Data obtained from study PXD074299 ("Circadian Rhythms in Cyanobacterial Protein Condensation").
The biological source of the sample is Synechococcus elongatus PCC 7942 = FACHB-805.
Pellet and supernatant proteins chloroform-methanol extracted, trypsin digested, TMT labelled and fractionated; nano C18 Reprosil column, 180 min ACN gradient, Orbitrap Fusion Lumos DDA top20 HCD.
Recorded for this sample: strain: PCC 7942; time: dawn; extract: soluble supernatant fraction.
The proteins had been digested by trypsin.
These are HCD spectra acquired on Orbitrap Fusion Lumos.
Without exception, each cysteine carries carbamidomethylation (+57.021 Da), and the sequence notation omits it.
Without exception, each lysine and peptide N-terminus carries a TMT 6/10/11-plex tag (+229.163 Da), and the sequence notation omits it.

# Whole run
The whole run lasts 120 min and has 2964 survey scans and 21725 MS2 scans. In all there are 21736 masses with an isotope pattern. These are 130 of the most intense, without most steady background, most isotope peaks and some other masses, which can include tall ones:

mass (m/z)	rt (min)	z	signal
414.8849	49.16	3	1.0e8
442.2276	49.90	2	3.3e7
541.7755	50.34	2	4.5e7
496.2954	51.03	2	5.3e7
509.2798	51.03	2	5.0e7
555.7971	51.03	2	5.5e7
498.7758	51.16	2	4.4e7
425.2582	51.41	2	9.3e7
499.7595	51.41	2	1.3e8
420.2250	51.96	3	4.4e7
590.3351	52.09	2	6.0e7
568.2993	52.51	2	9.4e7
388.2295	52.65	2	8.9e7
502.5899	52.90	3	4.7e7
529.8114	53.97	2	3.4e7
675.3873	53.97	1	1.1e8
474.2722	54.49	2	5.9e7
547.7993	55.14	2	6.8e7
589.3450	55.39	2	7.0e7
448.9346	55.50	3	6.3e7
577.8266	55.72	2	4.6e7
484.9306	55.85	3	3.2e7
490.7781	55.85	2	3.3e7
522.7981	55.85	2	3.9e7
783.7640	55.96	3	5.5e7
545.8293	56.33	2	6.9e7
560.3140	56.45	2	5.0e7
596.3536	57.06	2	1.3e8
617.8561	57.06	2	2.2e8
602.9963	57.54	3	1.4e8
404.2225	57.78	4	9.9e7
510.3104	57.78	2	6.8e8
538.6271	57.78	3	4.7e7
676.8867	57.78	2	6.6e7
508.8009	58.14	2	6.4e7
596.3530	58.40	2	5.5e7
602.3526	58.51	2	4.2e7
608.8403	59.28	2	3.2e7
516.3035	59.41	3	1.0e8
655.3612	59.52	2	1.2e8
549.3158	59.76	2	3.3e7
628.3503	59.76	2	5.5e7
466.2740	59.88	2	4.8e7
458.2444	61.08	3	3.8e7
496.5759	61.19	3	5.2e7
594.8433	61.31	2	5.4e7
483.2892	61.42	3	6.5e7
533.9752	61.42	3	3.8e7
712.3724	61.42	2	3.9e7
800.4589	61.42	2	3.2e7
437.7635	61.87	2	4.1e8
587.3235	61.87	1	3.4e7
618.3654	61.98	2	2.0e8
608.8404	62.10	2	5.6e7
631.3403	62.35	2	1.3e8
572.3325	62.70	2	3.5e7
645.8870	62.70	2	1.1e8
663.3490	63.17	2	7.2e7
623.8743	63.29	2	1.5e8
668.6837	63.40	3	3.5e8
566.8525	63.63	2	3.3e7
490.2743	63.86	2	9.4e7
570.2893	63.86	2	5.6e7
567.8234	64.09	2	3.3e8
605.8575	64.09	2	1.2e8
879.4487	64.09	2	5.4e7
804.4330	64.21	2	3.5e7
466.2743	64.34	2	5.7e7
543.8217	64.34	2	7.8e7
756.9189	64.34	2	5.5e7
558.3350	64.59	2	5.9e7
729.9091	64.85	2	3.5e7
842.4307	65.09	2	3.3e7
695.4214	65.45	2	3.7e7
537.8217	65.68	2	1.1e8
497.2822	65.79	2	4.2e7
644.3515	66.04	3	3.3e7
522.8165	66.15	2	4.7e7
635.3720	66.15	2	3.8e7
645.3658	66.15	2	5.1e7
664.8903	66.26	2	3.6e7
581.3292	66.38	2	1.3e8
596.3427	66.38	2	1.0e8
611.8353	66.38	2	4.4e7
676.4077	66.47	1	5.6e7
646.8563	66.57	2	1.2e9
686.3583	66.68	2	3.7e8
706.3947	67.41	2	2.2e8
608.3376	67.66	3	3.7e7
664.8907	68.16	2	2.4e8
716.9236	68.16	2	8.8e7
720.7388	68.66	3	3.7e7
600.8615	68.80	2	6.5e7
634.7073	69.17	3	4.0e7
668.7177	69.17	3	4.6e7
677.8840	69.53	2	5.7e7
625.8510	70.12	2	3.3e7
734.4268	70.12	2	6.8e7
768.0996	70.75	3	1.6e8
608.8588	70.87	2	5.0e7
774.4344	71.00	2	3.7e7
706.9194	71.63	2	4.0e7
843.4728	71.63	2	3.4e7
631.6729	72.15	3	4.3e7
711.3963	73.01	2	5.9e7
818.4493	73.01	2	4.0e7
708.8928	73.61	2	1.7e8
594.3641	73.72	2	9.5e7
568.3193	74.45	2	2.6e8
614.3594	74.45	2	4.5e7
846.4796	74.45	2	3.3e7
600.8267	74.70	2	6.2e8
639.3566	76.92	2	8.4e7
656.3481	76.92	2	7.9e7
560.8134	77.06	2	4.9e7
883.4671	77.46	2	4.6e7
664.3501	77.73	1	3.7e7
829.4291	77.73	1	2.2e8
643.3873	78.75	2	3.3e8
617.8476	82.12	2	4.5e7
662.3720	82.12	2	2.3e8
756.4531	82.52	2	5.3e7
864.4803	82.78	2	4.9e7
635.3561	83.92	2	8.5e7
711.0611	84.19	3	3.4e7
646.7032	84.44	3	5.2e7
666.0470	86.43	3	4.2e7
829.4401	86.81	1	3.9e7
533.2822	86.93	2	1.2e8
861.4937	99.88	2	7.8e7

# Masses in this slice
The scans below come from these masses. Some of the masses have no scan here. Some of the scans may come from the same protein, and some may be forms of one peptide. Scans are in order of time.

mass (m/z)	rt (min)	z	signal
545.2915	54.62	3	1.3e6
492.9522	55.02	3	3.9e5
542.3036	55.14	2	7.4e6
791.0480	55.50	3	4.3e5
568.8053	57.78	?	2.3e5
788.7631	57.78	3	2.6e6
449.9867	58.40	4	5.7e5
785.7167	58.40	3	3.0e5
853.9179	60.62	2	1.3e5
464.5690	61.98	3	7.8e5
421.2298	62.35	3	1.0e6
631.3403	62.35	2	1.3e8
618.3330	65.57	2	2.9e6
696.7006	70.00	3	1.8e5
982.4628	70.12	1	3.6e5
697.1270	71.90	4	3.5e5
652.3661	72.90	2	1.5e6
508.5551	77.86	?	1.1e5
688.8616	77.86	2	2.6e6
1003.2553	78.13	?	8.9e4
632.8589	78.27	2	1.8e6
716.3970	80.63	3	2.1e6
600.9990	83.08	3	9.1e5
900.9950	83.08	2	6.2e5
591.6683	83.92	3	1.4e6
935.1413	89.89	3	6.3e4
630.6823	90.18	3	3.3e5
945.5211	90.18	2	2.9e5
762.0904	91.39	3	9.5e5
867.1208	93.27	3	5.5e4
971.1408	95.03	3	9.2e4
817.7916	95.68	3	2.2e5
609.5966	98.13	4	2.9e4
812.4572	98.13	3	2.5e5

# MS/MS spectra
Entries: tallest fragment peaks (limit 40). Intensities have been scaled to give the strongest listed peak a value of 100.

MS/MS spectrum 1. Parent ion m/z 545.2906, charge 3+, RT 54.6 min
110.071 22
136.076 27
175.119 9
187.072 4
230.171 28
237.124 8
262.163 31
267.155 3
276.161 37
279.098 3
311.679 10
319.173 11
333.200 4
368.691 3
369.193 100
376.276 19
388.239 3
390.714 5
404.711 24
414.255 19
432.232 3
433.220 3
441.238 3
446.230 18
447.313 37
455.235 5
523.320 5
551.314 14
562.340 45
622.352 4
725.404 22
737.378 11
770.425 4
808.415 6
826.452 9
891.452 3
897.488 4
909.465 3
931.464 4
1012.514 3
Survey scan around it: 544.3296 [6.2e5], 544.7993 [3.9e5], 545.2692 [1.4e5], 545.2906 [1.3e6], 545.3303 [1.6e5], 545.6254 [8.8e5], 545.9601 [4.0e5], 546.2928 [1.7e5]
Peptide matches:
1. PSHADATYDAK (confident)
Assignments: y1 (376.276); y2 (447.313); y3 (562.340); y4 (725.404); y5 (826.452); y6 (897.488); y7 (1012.514); b2 (414.255); b3 (551.314); b3++ (276.161); b4 (622.352); b4++ (311.679); b5 (737.378); b5++ (369.193); b6 (808.415); b6++ (404.711); b7 (909.465); b7++ (455.235); b3-H2O++ (267.155); b7-H2O (891.452); b7-H2O++ (446.230); a3 (523.320); int AD (187.072); int YD (279.098); H immonium (110.071); Y immonium (136.076); tag ion (230.171)

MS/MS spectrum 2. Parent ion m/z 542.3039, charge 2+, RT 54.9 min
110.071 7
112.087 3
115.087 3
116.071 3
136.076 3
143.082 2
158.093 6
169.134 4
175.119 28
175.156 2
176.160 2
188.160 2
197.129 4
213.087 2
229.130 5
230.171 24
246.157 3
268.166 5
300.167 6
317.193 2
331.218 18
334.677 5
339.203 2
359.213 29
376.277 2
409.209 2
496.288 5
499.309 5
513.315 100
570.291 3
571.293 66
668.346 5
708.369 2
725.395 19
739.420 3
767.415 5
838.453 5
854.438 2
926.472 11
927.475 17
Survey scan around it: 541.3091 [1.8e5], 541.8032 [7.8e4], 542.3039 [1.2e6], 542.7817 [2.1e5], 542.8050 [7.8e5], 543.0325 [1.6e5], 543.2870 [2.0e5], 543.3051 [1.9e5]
Peptide matches:
1. EPDPVAAR (confident)
Assignments: y1 (175.119); y2 (246.157); y3 (317.193); y5 (513.315); y7 (725.395); b1 (359.213); b3 (571.293); b4 (668.346); b5 (767.415); b6 (838.453); y1-NH3 (158.093); y2-NH3 (229.130); y3-NH3 (300.167); y5-NH3 (496.288); y7-NH3 (708.369); a1 (331.218); a5 (739.420); int AA-CO (115.087); int AA (143.082); int PV-CO (169.134); int PV (197.129); int PD (213.087); int PVA (268.166); int PVAA (339.203); int PDPV (409.209); R-NH3 immonium (112.087); tag ion (230.171)

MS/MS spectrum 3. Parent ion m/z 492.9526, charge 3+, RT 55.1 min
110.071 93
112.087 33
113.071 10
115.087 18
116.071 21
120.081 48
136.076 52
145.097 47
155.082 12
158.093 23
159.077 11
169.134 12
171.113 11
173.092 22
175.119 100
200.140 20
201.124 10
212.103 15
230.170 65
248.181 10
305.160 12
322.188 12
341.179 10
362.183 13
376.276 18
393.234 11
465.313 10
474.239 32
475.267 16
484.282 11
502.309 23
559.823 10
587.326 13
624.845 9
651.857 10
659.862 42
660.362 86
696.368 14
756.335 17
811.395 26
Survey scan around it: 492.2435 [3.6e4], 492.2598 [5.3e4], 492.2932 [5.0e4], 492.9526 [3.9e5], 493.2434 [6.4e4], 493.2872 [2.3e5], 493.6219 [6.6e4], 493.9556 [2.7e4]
Peptide matches:
1. EDITEQKR (probable)
Assignments: y1 (175.119); y6++ (502.309); y7++ (559.823); b2 (474.239); b3 (587.326); y1-NH3 (158.093); R-NH3 immonium (112.087); tag ion (230.170)

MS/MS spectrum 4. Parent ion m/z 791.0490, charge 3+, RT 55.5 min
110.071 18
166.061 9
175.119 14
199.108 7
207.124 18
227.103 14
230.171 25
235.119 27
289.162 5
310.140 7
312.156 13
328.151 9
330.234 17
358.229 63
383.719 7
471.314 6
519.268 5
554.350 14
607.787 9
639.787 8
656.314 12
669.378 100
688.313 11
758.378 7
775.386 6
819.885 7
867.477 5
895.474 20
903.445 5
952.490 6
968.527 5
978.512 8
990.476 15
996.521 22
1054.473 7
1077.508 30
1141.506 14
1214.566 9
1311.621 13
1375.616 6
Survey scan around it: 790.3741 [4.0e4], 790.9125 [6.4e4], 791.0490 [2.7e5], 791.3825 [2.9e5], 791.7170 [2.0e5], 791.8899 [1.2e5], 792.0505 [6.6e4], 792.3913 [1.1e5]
Peptide matches:
1. QPVDPETPHSSQQQFM[+15.9949]NR (confident)
Assignments: y1 (175.119); y2 (289.162); y8 (1054.473); y9 (1141.506); y10++ (639.787); y11 (1375.616); y11++ (688.313); b1 (358.229); b3 (554.350); b4 (669.378); b6 (895.474); b7 (996.521); y4-CH4SO (519.268); y6-CH4SO (775.386); y7-CH4SO (903.445); y8-CH4SO (990.476); y9-CH4SO (1077.508); y10-CH4SO (1214.566); y10-CH4SO++ (607.787); y11-CH4SO (1311.621); y11-CH4SO++ (656.314); b7-H2O (978.512); a1 (330.234); a6 (867.477); a7 (968.527); int TP (199.108); int PH-CO (207.124); int PE (227.103); int PH (235.119); int PET-H2O (310.140); int PVD (312.156); int PET (328.151); H immonium (110.071); tag ion (230.171)

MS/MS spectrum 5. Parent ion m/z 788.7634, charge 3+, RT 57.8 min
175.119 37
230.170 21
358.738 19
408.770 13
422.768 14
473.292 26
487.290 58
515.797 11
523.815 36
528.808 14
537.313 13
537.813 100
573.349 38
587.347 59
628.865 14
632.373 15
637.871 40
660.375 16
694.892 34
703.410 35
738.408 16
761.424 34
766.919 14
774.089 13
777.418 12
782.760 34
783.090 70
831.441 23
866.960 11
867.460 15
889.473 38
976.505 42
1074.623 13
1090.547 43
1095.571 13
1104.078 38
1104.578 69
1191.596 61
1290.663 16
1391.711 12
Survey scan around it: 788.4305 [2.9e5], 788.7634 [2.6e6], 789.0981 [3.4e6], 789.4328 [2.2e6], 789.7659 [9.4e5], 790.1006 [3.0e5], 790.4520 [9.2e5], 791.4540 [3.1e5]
Peptide matches:
1. KEQETVTNSGEATTLAAR (confident)
Assignments: y1 (175.119); y6 (632.373); y7 (703.410); y9 (889.473); y10 (976.505); y11 (1090.547); y12 (1191.596); y13 (1290.663); y14 (1391.711); b2++ (358.738); b3++ (422.768); b4++ (487.290); b5 (1074.623); b5++ (537.813); b6++ (587.347); b7++ (637.871); b8++ (694.892); b9++ (738.408); b10++ (766.919); b11++ (831.441); b12++ (866.960); b5-H2O++ (528.808); b7-H2O++ (628.865); p-H2O+++ (782.760); p-NH3+++ (783.090); tag ion (230.170); b12++ isotope (867.460)

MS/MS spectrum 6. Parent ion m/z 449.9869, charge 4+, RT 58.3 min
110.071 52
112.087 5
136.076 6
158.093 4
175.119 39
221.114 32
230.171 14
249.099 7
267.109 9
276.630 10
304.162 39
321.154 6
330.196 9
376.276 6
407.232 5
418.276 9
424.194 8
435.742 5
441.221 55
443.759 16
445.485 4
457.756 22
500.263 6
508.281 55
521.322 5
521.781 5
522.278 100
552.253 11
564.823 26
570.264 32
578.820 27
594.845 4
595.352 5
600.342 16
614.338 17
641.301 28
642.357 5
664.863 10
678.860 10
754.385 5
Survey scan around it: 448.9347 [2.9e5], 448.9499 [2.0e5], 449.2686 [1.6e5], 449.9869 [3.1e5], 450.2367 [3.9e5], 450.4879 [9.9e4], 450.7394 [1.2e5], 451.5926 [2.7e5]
Peptide matches:
1. WSRPGTELAEHER (confident)
Assignments: y1 (175.119); y2 (304.162); y3 (441.221); y3++ (221.114); y4 (570.264); y5 (641.301); y5++ (321.154); y6 (754.385); b3++ (330.196); b5++ (407.232); b6++ (457.756); b7++ (522.278); b8++ (578.820); b9++ (614.338); b10++ (678.860); y1-NH3 (158.093); y3-NH3 (424.194); y4-H2O (552.253); y4-H2O++ (276.630); b3-NH3 (642.357); p-H2O++++ (445.485); int EH-H2O (249.099); int EH (267.109); H immonium (110.071); R-NH3 immonium (112.087); tag ion (230.171)

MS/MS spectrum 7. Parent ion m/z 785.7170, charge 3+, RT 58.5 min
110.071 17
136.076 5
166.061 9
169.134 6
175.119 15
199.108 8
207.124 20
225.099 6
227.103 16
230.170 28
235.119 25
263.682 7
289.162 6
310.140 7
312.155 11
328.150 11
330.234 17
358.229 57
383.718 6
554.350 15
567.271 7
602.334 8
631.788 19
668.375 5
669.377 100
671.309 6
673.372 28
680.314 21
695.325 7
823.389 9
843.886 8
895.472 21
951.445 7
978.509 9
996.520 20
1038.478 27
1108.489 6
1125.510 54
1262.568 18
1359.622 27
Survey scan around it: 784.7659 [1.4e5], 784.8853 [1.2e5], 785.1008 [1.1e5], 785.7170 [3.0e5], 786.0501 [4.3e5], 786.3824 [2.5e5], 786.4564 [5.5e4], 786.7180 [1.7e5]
Compared with scan 4, this peptide measures about 16.00 Da lighter. Recurring here: that scan's b1, b3, b4, b6, b7, y1 and y2. Moved by the same mass, divided by the ion's charge: scan 4's y8 to 1038.478, y9 to 1125.510, y10++ to 631.788, y11 to 1359.622, y11++ to 680.314.
Peptide matches:
1. QPVDPETPHSSQQQFMNR (confident)
Assignments: y1 (175.119); y2 (289.162); y4 (567.271); y5 (695.325); y6 (823.389); y7 (951.445); y8 (1038.478); y9 (1125.510); y10 (1262.568); y10++ (631.788); y11 (1359.622); y11++ (680.314); y14++ (843.886); b1 (358.229); b3 (554.350); b4 (669.377); b6 (895.472); b7 (996.520); y9-NH3 (1108.489); y11-H2O++ (671.309); b7-H2O (978.509); a1 (330.234); int TP (199.108); int PH-CO (207.124); int HS (225.099); int PE (227.103); int PH (235.119); int PET-H2O (310.140); int PVD (312.155); int PET (328.150); H immonium (110.071); tag ion (230.170)

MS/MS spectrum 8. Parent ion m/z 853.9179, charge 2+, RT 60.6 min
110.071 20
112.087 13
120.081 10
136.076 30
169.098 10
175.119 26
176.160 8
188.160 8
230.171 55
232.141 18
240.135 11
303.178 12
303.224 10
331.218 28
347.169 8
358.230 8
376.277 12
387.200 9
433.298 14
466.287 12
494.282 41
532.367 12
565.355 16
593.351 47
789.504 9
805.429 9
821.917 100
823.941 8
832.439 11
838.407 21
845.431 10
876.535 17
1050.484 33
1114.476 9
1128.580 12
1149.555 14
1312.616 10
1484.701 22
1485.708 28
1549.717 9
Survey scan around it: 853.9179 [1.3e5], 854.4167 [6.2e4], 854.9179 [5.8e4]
Peptide matches:
1. TYVPDTSYM[+15.9949]TQR (probable)
Assignments: y1 (175.119); y2 (303.178); y9 (1114.476); b1 (331.218); b2 (494.282); b3 (593.351); b5 (805.429); y3-NH3 (387.200); y7-CH4SO (838.407); y9-CH4SO (1050.484); y10-CH4SO (1149.555); y11-CH4SO (1312.616); a1 (303.224); a2 (466.287); a3 (565.355); p-CH4SO++ (821.917); R-NH3 immonium (112.087); Y immonium (136.076); tag ion (230.171)

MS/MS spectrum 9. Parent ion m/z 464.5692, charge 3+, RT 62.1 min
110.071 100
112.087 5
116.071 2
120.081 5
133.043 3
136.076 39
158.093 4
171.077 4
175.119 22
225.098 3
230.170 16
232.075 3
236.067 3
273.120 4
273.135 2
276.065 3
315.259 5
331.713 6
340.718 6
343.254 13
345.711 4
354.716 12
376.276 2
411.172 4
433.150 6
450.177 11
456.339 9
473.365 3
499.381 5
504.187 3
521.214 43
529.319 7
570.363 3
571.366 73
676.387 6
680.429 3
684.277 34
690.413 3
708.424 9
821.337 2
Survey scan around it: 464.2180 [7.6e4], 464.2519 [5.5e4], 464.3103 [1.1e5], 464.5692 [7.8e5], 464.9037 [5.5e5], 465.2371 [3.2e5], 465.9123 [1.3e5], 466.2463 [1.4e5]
Peptide matches:
1. LLDHYACDR (confident)
Assignments: y1 (175.119); y3 (450.177); y4 (521.214); y5 (684.277); y6 (821.337); y6++ (411.172); b1 (343.254); b2 (456.339); b3 (571.366); b4 (708.424); b4++ (354.716); y1-NH3 (158.093); y2-NH3 (273.120); y3-NH3 (433.150); y4-NH3 (504.187); b4-H2O (690.413); b4-H2O++ (345.711); a1 (315.259); a4 (680.429); int AC (232.075); int CD (276.065); H immonium (110.071); R-NH3 immonium (112.087); C(cam) immonium (133.043); Y immonium (136.076); tag ion (230.170)

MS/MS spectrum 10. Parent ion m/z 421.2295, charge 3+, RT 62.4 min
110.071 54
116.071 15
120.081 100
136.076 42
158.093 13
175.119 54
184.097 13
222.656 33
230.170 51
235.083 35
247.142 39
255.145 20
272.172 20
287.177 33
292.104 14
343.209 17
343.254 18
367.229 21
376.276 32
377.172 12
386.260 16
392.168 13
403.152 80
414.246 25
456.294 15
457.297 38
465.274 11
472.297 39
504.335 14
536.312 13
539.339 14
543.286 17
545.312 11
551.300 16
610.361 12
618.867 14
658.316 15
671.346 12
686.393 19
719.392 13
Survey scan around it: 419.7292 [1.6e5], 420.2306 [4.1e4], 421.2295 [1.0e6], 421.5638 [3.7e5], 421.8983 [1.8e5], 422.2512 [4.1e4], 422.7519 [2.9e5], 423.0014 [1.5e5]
Peptide matches:
1. GVAFDEAAPR (confident)
Assignments: y1 (175.119); y2 (272.172); y3 (343.209); y4 (414.246); y5 (543.286); y6 (658.316); b2 (386.260); b3 (457.297); b5 (719.392); y1-NH3 (158.093); y2-NH3 (255.145); F immonium (120.081); tag ion (230.170)

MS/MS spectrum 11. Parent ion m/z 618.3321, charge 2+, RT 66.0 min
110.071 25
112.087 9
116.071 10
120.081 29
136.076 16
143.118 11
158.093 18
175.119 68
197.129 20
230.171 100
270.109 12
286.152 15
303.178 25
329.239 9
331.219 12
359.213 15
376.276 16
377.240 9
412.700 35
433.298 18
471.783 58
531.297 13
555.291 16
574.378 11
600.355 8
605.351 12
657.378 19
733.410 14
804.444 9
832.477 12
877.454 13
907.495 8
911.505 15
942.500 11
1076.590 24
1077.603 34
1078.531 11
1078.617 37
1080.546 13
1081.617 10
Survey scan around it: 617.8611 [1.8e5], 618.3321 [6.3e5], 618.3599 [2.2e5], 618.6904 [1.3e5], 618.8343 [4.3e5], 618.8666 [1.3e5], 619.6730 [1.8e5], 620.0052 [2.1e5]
Peptide matches:
1. EGLAGFEGAR (confident)
Assignments: y1 (175.119); y3 (303.178); y9 (877.454); b1 (359.213); b4 (600.355); b5 (657.378); b6 (804.444); y1-NH3 (158.093); y3-NH3 (286.152); a1 (331.219); R-NH3 immonium (112.087); F immonium (120.081); tag ion (230.171)

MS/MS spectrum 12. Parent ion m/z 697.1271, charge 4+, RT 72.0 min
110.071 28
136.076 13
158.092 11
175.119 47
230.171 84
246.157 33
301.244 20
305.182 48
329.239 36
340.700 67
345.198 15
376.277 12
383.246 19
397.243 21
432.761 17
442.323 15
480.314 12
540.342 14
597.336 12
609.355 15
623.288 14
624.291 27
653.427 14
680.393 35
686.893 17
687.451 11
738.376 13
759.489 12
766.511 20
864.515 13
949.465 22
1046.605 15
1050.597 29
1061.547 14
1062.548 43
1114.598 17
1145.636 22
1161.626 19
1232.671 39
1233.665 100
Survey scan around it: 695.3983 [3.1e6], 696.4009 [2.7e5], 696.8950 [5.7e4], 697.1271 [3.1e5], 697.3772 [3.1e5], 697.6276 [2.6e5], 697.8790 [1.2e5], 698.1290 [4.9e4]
Peptide matches:
1. LHEAIAVQLNDTHPSVAVPELM[+15.9949]R (probable)
Assignments: y1 (175.119); y10 (1114.598); b2 (480.314); b3 (609.355); b3++ (305.182); b4 (680.393); b4++ (340.700); b5++ (397.243); b6 (864.515); b6++ (432.761); b21++ (1232.671); y1-NH3 (158.092); y5-CH4SO (597.336); y10-CH4SO (1050.597); H immonium (110.071); tag ion (230.171)

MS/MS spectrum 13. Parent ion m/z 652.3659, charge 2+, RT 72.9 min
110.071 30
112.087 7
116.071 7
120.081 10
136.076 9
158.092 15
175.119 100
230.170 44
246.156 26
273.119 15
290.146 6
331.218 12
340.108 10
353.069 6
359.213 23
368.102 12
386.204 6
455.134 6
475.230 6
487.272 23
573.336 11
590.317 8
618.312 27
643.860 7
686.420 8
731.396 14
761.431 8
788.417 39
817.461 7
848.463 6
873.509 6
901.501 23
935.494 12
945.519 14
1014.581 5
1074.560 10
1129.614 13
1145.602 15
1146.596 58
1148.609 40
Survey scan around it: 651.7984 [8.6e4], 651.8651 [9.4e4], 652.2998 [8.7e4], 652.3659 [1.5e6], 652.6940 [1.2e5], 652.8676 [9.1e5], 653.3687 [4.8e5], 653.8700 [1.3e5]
Peptide matches:
1. EQMIGLIDR (confident)
Assignments: y1 (175.119); y2 (290.146); y5 (573.336); y6 (686.420); y7 (817.461); y8 (945.519); b1 (359.213); b2 (487.272); b3 (618.312); b4 (731.396); b5 (788.417); b6 (901.501); b7 (1014.581); b8 (1129.614); y1-NH3 (158.092); y2-NH3 (273.119); y3-NH3 (386.204); a1 (331.218); a3 (590.317); a6 (873.509); R-NH3 immonium (112.087); tag ion (230.170)

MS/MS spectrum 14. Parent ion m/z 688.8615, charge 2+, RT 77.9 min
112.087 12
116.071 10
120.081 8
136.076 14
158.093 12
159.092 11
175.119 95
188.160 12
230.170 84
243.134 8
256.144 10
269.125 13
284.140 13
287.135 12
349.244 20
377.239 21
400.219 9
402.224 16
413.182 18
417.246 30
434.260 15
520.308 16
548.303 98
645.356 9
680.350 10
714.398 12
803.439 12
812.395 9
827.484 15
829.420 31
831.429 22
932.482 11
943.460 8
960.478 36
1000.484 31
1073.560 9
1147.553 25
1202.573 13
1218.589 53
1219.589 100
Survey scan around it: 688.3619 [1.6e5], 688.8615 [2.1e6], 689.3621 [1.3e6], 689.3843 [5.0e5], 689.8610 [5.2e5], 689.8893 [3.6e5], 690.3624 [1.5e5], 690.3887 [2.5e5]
Peptide matches:
1. FGNPWELER (confident)
Assignments: y1 (175.119); y3 (417.246); y6 (829.420); y7 (943.460); y8 (1000.484); b1 (377.239); b2 (434.260); b3 (548.303); b4 (645.356); b5 (831.429); b6 (960.478); b7 (1073.560); y1-NH3 (158.093); y2-NH3 (287.135); y3-NH3 (400.219); y6-NH3 (812.395); a1 (349.244); a3 (520.308); a5 (803.439); a6 (932.482); p-NH3++ (680.350); int EL (243.134); int PW-CO (256.144); int GNP (269.125); int PW (284.140); int PWE (413.182); R-NH3 immonium (112.087); F immonium (120.081); W immonium (159.092); tag ion (230.170)

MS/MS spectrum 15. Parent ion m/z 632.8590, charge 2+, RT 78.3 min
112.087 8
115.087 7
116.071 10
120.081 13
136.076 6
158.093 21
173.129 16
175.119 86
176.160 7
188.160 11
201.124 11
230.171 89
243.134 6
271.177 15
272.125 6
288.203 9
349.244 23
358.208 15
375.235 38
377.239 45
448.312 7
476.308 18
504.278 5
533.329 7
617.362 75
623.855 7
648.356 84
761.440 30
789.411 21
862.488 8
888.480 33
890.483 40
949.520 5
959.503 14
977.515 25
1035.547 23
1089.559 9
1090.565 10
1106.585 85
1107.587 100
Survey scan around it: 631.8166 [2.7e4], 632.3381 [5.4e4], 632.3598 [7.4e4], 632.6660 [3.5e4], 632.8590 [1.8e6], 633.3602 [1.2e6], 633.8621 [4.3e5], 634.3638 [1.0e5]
Peptide matches:
1. FVGDLESLR (confident)
Assignments: y1 (175.119); y2 (288.203); y3 (375.235); y4 (504.278); y5 (617.362); y7 (789.411); y8 (888.480); b1 (377.239); b2 (476.308); b3 (533.329); b4 (648.356); b5 (761.440); b6 (890.483); b7 (977.515); y1-NH3 (158.093); y2-NH3 (271.177); y3-NH3 (358.208); b7-H2O (959.503); a1 (349.244); a2 (448.312); a6 (862.488); a7 (949.520); p-H2O++ (623.855); int SL-CO (173.129); int SL (201.124); int LE (243.134); int VGD (272.125); R-NH3 immonium (112.087); F immonium (120.081); tag ion (230.171)

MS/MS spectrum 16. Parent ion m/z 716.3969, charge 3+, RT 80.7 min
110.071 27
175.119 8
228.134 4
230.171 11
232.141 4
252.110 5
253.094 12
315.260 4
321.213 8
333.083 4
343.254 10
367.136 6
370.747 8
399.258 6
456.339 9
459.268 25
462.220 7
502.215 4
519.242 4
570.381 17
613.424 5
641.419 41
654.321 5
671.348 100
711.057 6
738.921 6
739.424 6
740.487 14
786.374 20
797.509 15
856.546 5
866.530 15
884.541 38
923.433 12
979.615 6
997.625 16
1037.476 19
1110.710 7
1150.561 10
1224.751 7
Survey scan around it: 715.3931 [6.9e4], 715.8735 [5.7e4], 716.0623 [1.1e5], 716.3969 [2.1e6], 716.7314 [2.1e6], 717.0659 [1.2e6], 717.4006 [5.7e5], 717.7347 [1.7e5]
Peptide matches:
1. LINAVGSIINHDPDVQGR (confident)
Assignments: y1 (175.119); y2 (232.141); y4 (459.268); y6 (671.348); y7 (786.374); y8 (923.433); y8++ (462.220); y9 (1037.476); y9++ (519.242); y10 (1150.561); b1 (343.254); b2 (456.339); b3 (570.381); b4 (641.419); b5 (740.487); b6 (797.509); b7 (884.541); b8 (997.625); b9 (1110.710); b10 (1224.751); b12++ (738.921); y6-NH3 (654.321); b7-H2O (866.530); b8-H2O (979.615); a1 (315.260); a4 (613.424); a7 (856.546); int IN (228.134); int NH (252.110); int HD (253.094); int NHD (367.136); H immonium (110.071); tag ion (230.171); b12++ isotope (739.424)

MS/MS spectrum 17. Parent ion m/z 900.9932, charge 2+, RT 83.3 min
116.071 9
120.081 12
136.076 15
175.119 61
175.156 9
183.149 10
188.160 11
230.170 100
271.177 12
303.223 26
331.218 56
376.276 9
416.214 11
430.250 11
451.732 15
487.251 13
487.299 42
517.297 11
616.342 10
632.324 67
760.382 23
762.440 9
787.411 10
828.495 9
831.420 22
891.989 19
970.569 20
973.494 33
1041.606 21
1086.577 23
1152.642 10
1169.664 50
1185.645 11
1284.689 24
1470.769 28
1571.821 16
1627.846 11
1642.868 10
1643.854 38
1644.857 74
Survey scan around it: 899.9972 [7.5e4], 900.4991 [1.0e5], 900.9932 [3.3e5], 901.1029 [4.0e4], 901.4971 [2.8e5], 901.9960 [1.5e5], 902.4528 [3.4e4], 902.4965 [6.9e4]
Peptide matches:
1. TWDQAAALVEAGAIR (confident)
Assignments: y1 (175.119); y5 (487.299); y6 (616.342); y8 (828.495); y10 (970.569); y11 (1041.606); y12 (1169.664); y13 (1284.689); y14 (1470.769); b1 (331.218); b2 (517.297); b3 (632.324); b4 (760.382); b5 (831.420); b7 (973.494); b8 (1086.577); b9 (1185.645); y2-NH3 (271.177); y12-NH3 (1152.642); a1 (303.223); p-H2O++ (891.989); tag ion (230.170)

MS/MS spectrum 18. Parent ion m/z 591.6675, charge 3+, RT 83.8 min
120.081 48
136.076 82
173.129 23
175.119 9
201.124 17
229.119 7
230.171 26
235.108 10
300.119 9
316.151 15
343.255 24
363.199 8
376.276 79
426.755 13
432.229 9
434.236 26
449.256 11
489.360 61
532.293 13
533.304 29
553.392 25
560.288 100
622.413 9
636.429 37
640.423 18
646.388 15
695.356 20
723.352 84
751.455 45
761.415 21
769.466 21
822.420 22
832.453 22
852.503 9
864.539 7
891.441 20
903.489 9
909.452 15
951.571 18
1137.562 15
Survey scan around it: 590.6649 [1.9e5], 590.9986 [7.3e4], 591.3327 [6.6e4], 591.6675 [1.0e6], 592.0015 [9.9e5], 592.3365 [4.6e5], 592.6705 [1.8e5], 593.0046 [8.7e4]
Peptide matches:
1. DSQYVSLDFLK (confident)
Assignments: y1 (376.276); y2 (489.360); y3 (636.429); y4 (751.455); y5 (864.539); y6 (951.571); b2 (432.229); b3 (560.288); b4 (723.352); b5 (822.420); b6 (909.452); b8 (1137.562); b6-H2O (891.441); a3 (532.293); a4 (695.356); int SL-CO (173.129); int SL (201.124); int LD (229.119); int SLD (316.151); F immonium (120.081); Y immonium (136.076); tag ion (230.171)

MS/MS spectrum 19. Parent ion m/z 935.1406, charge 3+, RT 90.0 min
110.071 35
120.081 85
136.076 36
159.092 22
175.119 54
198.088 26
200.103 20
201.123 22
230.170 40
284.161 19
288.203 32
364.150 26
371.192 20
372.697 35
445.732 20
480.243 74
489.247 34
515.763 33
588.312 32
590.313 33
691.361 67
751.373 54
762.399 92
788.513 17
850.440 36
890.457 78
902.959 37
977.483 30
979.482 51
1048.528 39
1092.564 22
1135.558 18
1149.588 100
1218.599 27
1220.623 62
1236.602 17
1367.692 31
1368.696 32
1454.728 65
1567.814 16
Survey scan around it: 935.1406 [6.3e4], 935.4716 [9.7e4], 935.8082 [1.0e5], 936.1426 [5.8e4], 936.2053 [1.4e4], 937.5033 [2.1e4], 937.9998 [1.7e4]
Peptide matches:
1. SSWTAQSASTLSFAGLEVYGNELR (confident)
Assignments: y1 (175.119); y2 (288.203); y5 (588.312); y6 (751.373); y7 (850.440); y8 (979.482); y9 (1092.564); y10 (1149.588); y11 (1220.623); y12 (1367.692); y13 (1454.728); y14 (1567.814); b3 (590.313); b4 (691.361); b5 (762.399); b6 (890.457); b7 (977.483); b8 (1048.528); b9 (1135.558); b10 (1236.602); b10-H2O (1218.599); int AQ (200.103); int LS (201.123); int AGLE (371.192); F immonium (120.081); Y immonium (136.076); W immonium (159.092); tag ion (230.170); y12 isotope (1368.696)

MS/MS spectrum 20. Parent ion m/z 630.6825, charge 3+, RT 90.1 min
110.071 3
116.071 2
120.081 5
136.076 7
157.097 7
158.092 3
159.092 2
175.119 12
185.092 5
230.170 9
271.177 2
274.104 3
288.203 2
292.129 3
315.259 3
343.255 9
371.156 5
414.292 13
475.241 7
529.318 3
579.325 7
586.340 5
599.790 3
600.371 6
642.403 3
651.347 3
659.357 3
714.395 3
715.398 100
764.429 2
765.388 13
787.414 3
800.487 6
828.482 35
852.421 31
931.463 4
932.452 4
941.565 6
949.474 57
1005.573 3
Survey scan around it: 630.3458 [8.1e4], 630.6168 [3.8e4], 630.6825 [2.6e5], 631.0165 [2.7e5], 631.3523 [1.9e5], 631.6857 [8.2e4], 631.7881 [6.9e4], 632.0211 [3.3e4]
Peptide matches:
1. LAWDLLPSGEYQLR (confident)
Assignments: y1 (175.119); y2 (288.203); y4 (579.325); y6 (765.388); y7 (852.421); y8 (949.474); y8++ (475.241); b1 (343.255); b2 (414.292); b3 (600.371); b4 (715.398); b5 (828.482); b6 (941.565); y1-NH3 (158.092); y2-NH3 (271.177); y8-H2O (931.463); y8-NH3 (932.452); a1 (315.259); a5 (800.487); int PS-CO (157.097); int PS (185.092); int SGE (274.104); int YQ (292.129); int PSGE (371.156); Y immonium (136.076); W immonium (159.092); tag ion (230.170)

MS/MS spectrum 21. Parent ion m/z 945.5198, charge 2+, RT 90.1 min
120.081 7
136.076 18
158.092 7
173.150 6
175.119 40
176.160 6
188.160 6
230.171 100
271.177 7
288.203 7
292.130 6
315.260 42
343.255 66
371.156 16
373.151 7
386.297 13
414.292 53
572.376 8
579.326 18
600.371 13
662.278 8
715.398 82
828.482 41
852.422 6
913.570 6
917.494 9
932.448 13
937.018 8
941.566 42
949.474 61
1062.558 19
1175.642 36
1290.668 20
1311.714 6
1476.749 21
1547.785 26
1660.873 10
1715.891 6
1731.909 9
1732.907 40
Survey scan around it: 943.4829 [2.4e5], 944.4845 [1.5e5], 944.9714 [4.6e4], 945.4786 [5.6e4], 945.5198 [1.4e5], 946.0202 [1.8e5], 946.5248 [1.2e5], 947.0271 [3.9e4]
The same neutral mass as scan 20, at another charge and at about the same time. The peaks in common include scan 20's b4, b5, b6, y1, y2, y4, y7 and y8.
Peptide matches:
1. LAWDLLPSGEYQLR (confident)
Assignments: y1 (175.119); y2 (288.203); y4 (579.326); y7 (852.422); y8 (949.474); y9 (1062.558); y10 (1175.642); y11 (1290.668); y12 (1476.749); y13 (1547.785); b1 (343.255); b2 (414.292); b3 (600.371); b4 (715.398); b5 (828.482); b6 (941.566); b10 (1311.714); y1-NH3 (158.092); y2-NH3 (271.177); y8-NH3 (932.448); a1 (315.260); a2 (386.297); a3 (572.376); a6 (913.570); int YQ (292.130); int PSGE (371.156); int AWD (373.151); int PSGEYQ (662.278); Y immonium (136.076); tag ion (230.171)

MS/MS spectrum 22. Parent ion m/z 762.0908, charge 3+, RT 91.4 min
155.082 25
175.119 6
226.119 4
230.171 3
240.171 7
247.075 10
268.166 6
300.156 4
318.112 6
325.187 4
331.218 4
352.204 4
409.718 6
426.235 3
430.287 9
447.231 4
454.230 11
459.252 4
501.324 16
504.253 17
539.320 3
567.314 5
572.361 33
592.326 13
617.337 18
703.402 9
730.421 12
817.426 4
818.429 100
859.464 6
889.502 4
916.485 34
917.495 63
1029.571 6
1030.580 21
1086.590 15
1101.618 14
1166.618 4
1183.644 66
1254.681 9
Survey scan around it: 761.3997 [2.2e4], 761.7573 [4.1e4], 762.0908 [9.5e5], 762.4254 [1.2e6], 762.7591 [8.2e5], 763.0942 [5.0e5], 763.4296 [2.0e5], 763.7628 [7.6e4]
Peptide matches:
1. TVAAMDVLAPGIGEIIGGSQR (confident)
Assignments: y1 (175.119); y4 (447.231); y5 (504.253); y6 (617.337); y7 (730.421); y8 (859.464); y9 (916.485); y10 (1029.571); y11 (1086.590); y12 (1183.644); y12++ (592.326); y13 (1254.681); b1 (331.218); b2 (430.287); b3 (501.324); b4 (572.361); b5 (703.402); b6 (818.429); b7 (917.495); b8 (1030.580); b9 (1101.618); y12-NH3 (1166.618); a7 (889.502); int PG (155.082); int APG (226.119); int MD (247.075); int PGI (268.166); int IGE (300.156); int AMD (318.112); int PGIG (325.187); int PGIGE (454.230); int PGIGEI (567.314); tag ion (230.171)

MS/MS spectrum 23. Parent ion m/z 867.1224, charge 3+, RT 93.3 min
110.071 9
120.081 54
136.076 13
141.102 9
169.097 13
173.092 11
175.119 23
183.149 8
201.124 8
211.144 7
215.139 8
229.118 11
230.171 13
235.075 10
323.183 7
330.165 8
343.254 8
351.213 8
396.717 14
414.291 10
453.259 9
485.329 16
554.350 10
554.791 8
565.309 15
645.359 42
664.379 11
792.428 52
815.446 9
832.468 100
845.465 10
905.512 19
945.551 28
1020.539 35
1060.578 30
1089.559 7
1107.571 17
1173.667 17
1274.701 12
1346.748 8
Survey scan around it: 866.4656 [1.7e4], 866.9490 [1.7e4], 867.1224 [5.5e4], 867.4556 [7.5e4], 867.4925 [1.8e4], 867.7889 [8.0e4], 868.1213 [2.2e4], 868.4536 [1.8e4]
Peptide matches:
1. LAACFLDSM[+15.9949]ATLDIPAVGYGIR (confident)
Assignments: y1 (175.119); y5 (565.309); y6 (664.379); y8 (832.468); y9 (945.551); y10 (1060.578); y11 (1173.667); y12 (1274.701); b1 (343.254); b2 (414.291); b3 (485.329); b4 (645.359); b5 (792.428); b6 (905.512); b7 (1020.539); b8 (1107.571); y8-NH3 (815.446); b8-H2O (1089.559); int PA-CO (141.102); int PA (169.097); int AT (173.092); int IP-CO (183.149); int LD-CO (201.124); int IP (211.144); int TL (215.139); int LD (229.118); int SM[+15.9949] (235.075); int TLD (330.165); F immonium (120.081); Y immonium (136.076); tag ion (230.171)

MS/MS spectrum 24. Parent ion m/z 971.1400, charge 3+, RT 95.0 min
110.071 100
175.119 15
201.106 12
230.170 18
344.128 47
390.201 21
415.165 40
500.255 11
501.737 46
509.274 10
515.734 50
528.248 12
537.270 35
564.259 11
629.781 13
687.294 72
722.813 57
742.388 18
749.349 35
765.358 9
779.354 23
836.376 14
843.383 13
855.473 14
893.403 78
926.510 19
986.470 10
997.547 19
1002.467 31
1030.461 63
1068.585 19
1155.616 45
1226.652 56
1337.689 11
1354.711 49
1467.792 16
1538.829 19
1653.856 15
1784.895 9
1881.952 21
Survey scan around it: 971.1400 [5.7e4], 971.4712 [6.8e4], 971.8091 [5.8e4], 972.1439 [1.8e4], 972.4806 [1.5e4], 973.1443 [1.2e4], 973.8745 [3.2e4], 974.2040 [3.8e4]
Peptide matches:
1. CFPDSGHPMDALQASAAALGLFYSR (confident)
Assignments: y1 (175.119); y6 (742.388); y7 (855.473); y8 (926.510); y9 (997.547); y10 (1068.585); y11 (1155.616); y12 (1226.652); y13 (1354.711); y14 (1467.792); y15 (1538.829); y16 (1653.856); y17 (1784.895); y18 (1881.952); b1 (390.201); b2 (537.270); b4 (749.349); b5 (836.376); b6 (893.403); b7 (1030.461); b7++ (515.734); b8++ (564.259); b9++ (629.781); b10++ (687.294); b11++ (722.813); b12++ (779.354); b13++ (843.383); y13-NH3 (1337.689); a2 (509.274); a7 (1002.467); int PMD (344.128); int PMDA (415.165); int PMDAL (528.248); H immonium (110.071); tag ion (230.170)

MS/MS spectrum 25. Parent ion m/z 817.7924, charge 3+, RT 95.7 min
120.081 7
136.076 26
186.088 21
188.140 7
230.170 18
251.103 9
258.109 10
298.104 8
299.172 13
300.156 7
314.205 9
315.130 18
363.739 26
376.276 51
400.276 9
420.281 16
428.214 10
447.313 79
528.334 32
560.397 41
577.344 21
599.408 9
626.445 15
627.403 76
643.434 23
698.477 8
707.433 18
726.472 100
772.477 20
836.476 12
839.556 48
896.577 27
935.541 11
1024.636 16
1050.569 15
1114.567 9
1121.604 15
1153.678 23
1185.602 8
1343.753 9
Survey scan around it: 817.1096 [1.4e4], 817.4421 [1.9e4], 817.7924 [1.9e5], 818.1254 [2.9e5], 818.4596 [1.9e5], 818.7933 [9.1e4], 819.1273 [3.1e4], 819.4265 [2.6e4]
Peptide matches:
1. GIQVVLGQELADYEM[+15.9949]LAK (confident)
Assignments: y1 (376.276); y2 (447.313); y3 (560.397); y4 (707.433); y5 (836.476); y7 (1114.567); y8 (1185.602); b2 (400.276); b3 (528.334); b4 (627.403); b5 (726.472); b6 (839.556); b7 (896.577); b8 (1024.636); b9 (1153.678); y4-CH4SO (643.434); y5-CH4SO (772.477); y6-CH4SO (935.541); y7-CH4SO (1050.569); y8-CH4SO (1121.604); a4 (599.408); a5 (698.477); int GQ (186.088); int QE (258.109); int LGQ (299.172); int LAD (300.156); int GQE (315.130); int LGQE (428.214); Y immonium (136.076); tag ion (230.170)

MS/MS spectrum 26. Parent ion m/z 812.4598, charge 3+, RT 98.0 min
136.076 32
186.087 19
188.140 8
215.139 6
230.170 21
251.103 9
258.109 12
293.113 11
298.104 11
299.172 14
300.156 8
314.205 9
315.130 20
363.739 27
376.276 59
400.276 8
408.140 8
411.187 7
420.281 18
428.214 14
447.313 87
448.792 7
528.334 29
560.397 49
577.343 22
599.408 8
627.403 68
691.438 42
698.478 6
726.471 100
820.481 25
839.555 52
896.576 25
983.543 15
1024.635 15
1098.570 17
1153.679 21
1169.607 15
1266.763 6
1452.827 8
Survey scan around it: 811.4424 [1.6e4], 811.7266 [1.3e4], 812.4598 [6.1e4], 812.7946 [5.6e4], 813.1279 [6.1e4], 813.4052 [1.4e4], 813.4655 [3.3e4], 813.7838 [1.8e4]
Relative to scan 25, the neutral mass is about 16.00 Da lighter. The peaks in common include scan 25's b5, b6, b7, b8, b9, y1, y2 and y3. Moved by the same mass: scan 25's y4 to 691.438, y5 to 820.481, y7 to 1098.570, y8 to 1169.607.
Peptide matches:
1. GIQVVLGQELADYEMLAK (confident)
Assignments: y1 (376.276); y2 (447.313); y3 (560.397); y4 (691.438); y5 (820.481); y6 (983.543); y7 (1098.570); y8 (1169.607); b2 (400.276); b3 (528.334); b4 (627.403); b5 (726.471); b6 (839.555); b7 (896.576); b8 (1024.635); b9 (1153.679); b10 (1266.763); b12 (1452.827); a4 (599.408); a5 (698.478); int GQ (186.087); int QE (258.109); int YE (293.113); int LGQ (299.172); int LAD (300.156); int GQE (315.130); int DYE (408.140); int LGQE (428.214); Y immonium (136.076); tag ion (230.170)

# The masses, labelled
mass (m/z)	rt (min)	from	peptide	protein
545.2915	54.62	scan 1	PSHADATYDAK	aroC
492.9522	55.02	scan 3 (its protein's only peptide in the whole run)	EDITEQKR	Diguanylate cyclase/phosphodiesterase with PAS/PAC sensor(S) (Q31M30) (rests on one peptide)
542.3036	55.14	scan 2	EPDPVAAR	Citrate synthase (Q31QM5)
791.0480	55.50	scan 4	QPVDPETPHSSQQQFM[+15.9949]NR	ppk
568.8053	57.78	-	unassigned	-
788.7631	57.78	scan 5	KEQETVTNSGEATTLAAR	aroC
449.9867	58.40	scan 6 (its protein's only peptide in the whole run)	WSRPGTELAEHER	Pentapeptide repeat (Q31QW6) (rests on one peptide)
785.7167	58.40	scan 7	QPVDPETPHSSQQQFMNR	ppk
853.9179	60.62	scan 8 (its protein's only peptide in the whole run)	TYVPDTSYM[+15.9949]TQR	AhpC/TSA antioxidant enzyme domain-containing protein (Q31KI2) (rests on one peptide)
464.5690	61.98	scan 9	LLDHYACDR	murC
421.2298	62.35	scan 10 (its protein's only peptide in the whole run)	GVAFDEAAPR	Transcriptional regulator AbrB (Q31LS0) (rests on one peptide)
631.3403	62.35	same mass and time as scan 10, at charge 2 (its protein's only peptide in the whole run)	GVAFDEAAPR	Transcriptional regulator AbrB (Q31LS0) (rests on one peptide)
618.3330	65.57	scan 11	EGLAGFEGAR	murC
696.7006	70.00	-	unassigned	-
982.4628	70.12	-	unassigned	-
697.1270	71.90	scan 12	LHEAIAVQLNDTHPSVAVPELM[+15.9949]R	Alpha-1,4 glucan phosphorylase (Q31RP3)
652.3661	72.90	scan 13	EQMIGLIDR	ppk
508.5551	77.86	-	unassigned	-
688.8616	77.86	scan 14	FGNPWELER	Alpha-1,4 glucan phosphorylase (Q31RP3)
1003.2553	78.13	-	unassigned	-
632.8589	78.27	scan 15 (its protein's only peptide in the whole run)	FVGDLESLR	VanY D-Ala-D-Ala carboxypeptidase. Metallo peptidase. MEROPS family M15B (Q31ML7) (rests on one peptide)
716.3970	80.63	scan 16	LINAVGSIINHDPDVQGR	Alpha-1,4 glucan phosphorylase (Q31RP3)
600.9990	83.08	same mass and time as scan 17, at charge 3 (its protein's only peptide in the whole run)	TWDQAAALVEAGAIR	deoC (rests on one peptide)
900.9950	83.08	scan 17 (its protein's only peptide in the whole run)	TWDQAAALVEAGAIR	deoC (rests on one peptide)
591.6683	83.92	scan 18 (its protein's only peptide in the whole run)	DSQYVSLDFLK	TPR repeat (Q31QV6) (rests on one peptide)
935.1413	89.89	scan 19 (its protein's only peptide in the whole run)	SSWTAQSASTLSFAGLEVYGNELR	acid phosphatase (Q31Q50) (rests on one peptide)
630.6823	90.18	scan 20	LAWDLLPSGEYQLR	ppk
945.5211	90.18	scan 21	LAWDLLPSGEYQLR	ppk
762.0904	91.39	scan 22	TVAAMDVLAPGIGEIIGGSQR	asnS
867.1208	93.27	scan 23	LAACFLDSM[+15.9949]ATLDIPAVGYGIR	Alpha-1,4 glucan phosphorylase (Q31RP3)
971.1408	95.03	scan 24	CFPDSGHPMDALQASAAALGLFYSR	Citrate synthase (Q31QM5)
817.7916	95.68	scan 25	GIQVVLGQELADYEM[+15.9949]LAK	asnS
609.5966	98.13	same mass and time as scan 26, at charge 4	GIQVVLGQELADYEMLAK	asnS
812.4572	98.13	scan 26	GIQVVLGQELADYEMLAK	asnS

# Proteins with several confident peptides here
- Scans 1 and 5: 2 peptides of Chorismate synthase (aroC, Q31RS5). These scans cover residues 103-113 and 308-325 of its 362 residues.
- Scans 2 and 24: 2 peptides of Citrate synthase (Synpcc7942_0612, Q31QM5). These scans cover residues 88-112 and 169-176 of its 386 residues.
- Scans 4, 7, 13, 20 and 21: 3 peptides of Polyphosphate kinase (ppk, Q31MX3). These scans cover residues 557-565 and 695-726 of its 731 residues.
- Scans 9 and 11: 2 peptides of UDP-N-acetylmuramate--L-alanine ligase (murC, P95836). These scans cover residues 309-318 and 467-475 of its 478 residues.
- Scans 12, 14, 16 and 23: 4 peptides of Alpha-1,4 glucan phosphorylase (Synpcc7942_0244, Q31RP3). These scans cover residues 148-169, 194-202, 335-357 and 628-645 of its 844 residues.
- Scans 22, 25 and 26: 2 peptides of Asparagine--tRNA ligase (asnS, Q31Q07). These scans cover residues 47-64 and 372-392 of its 462 residues.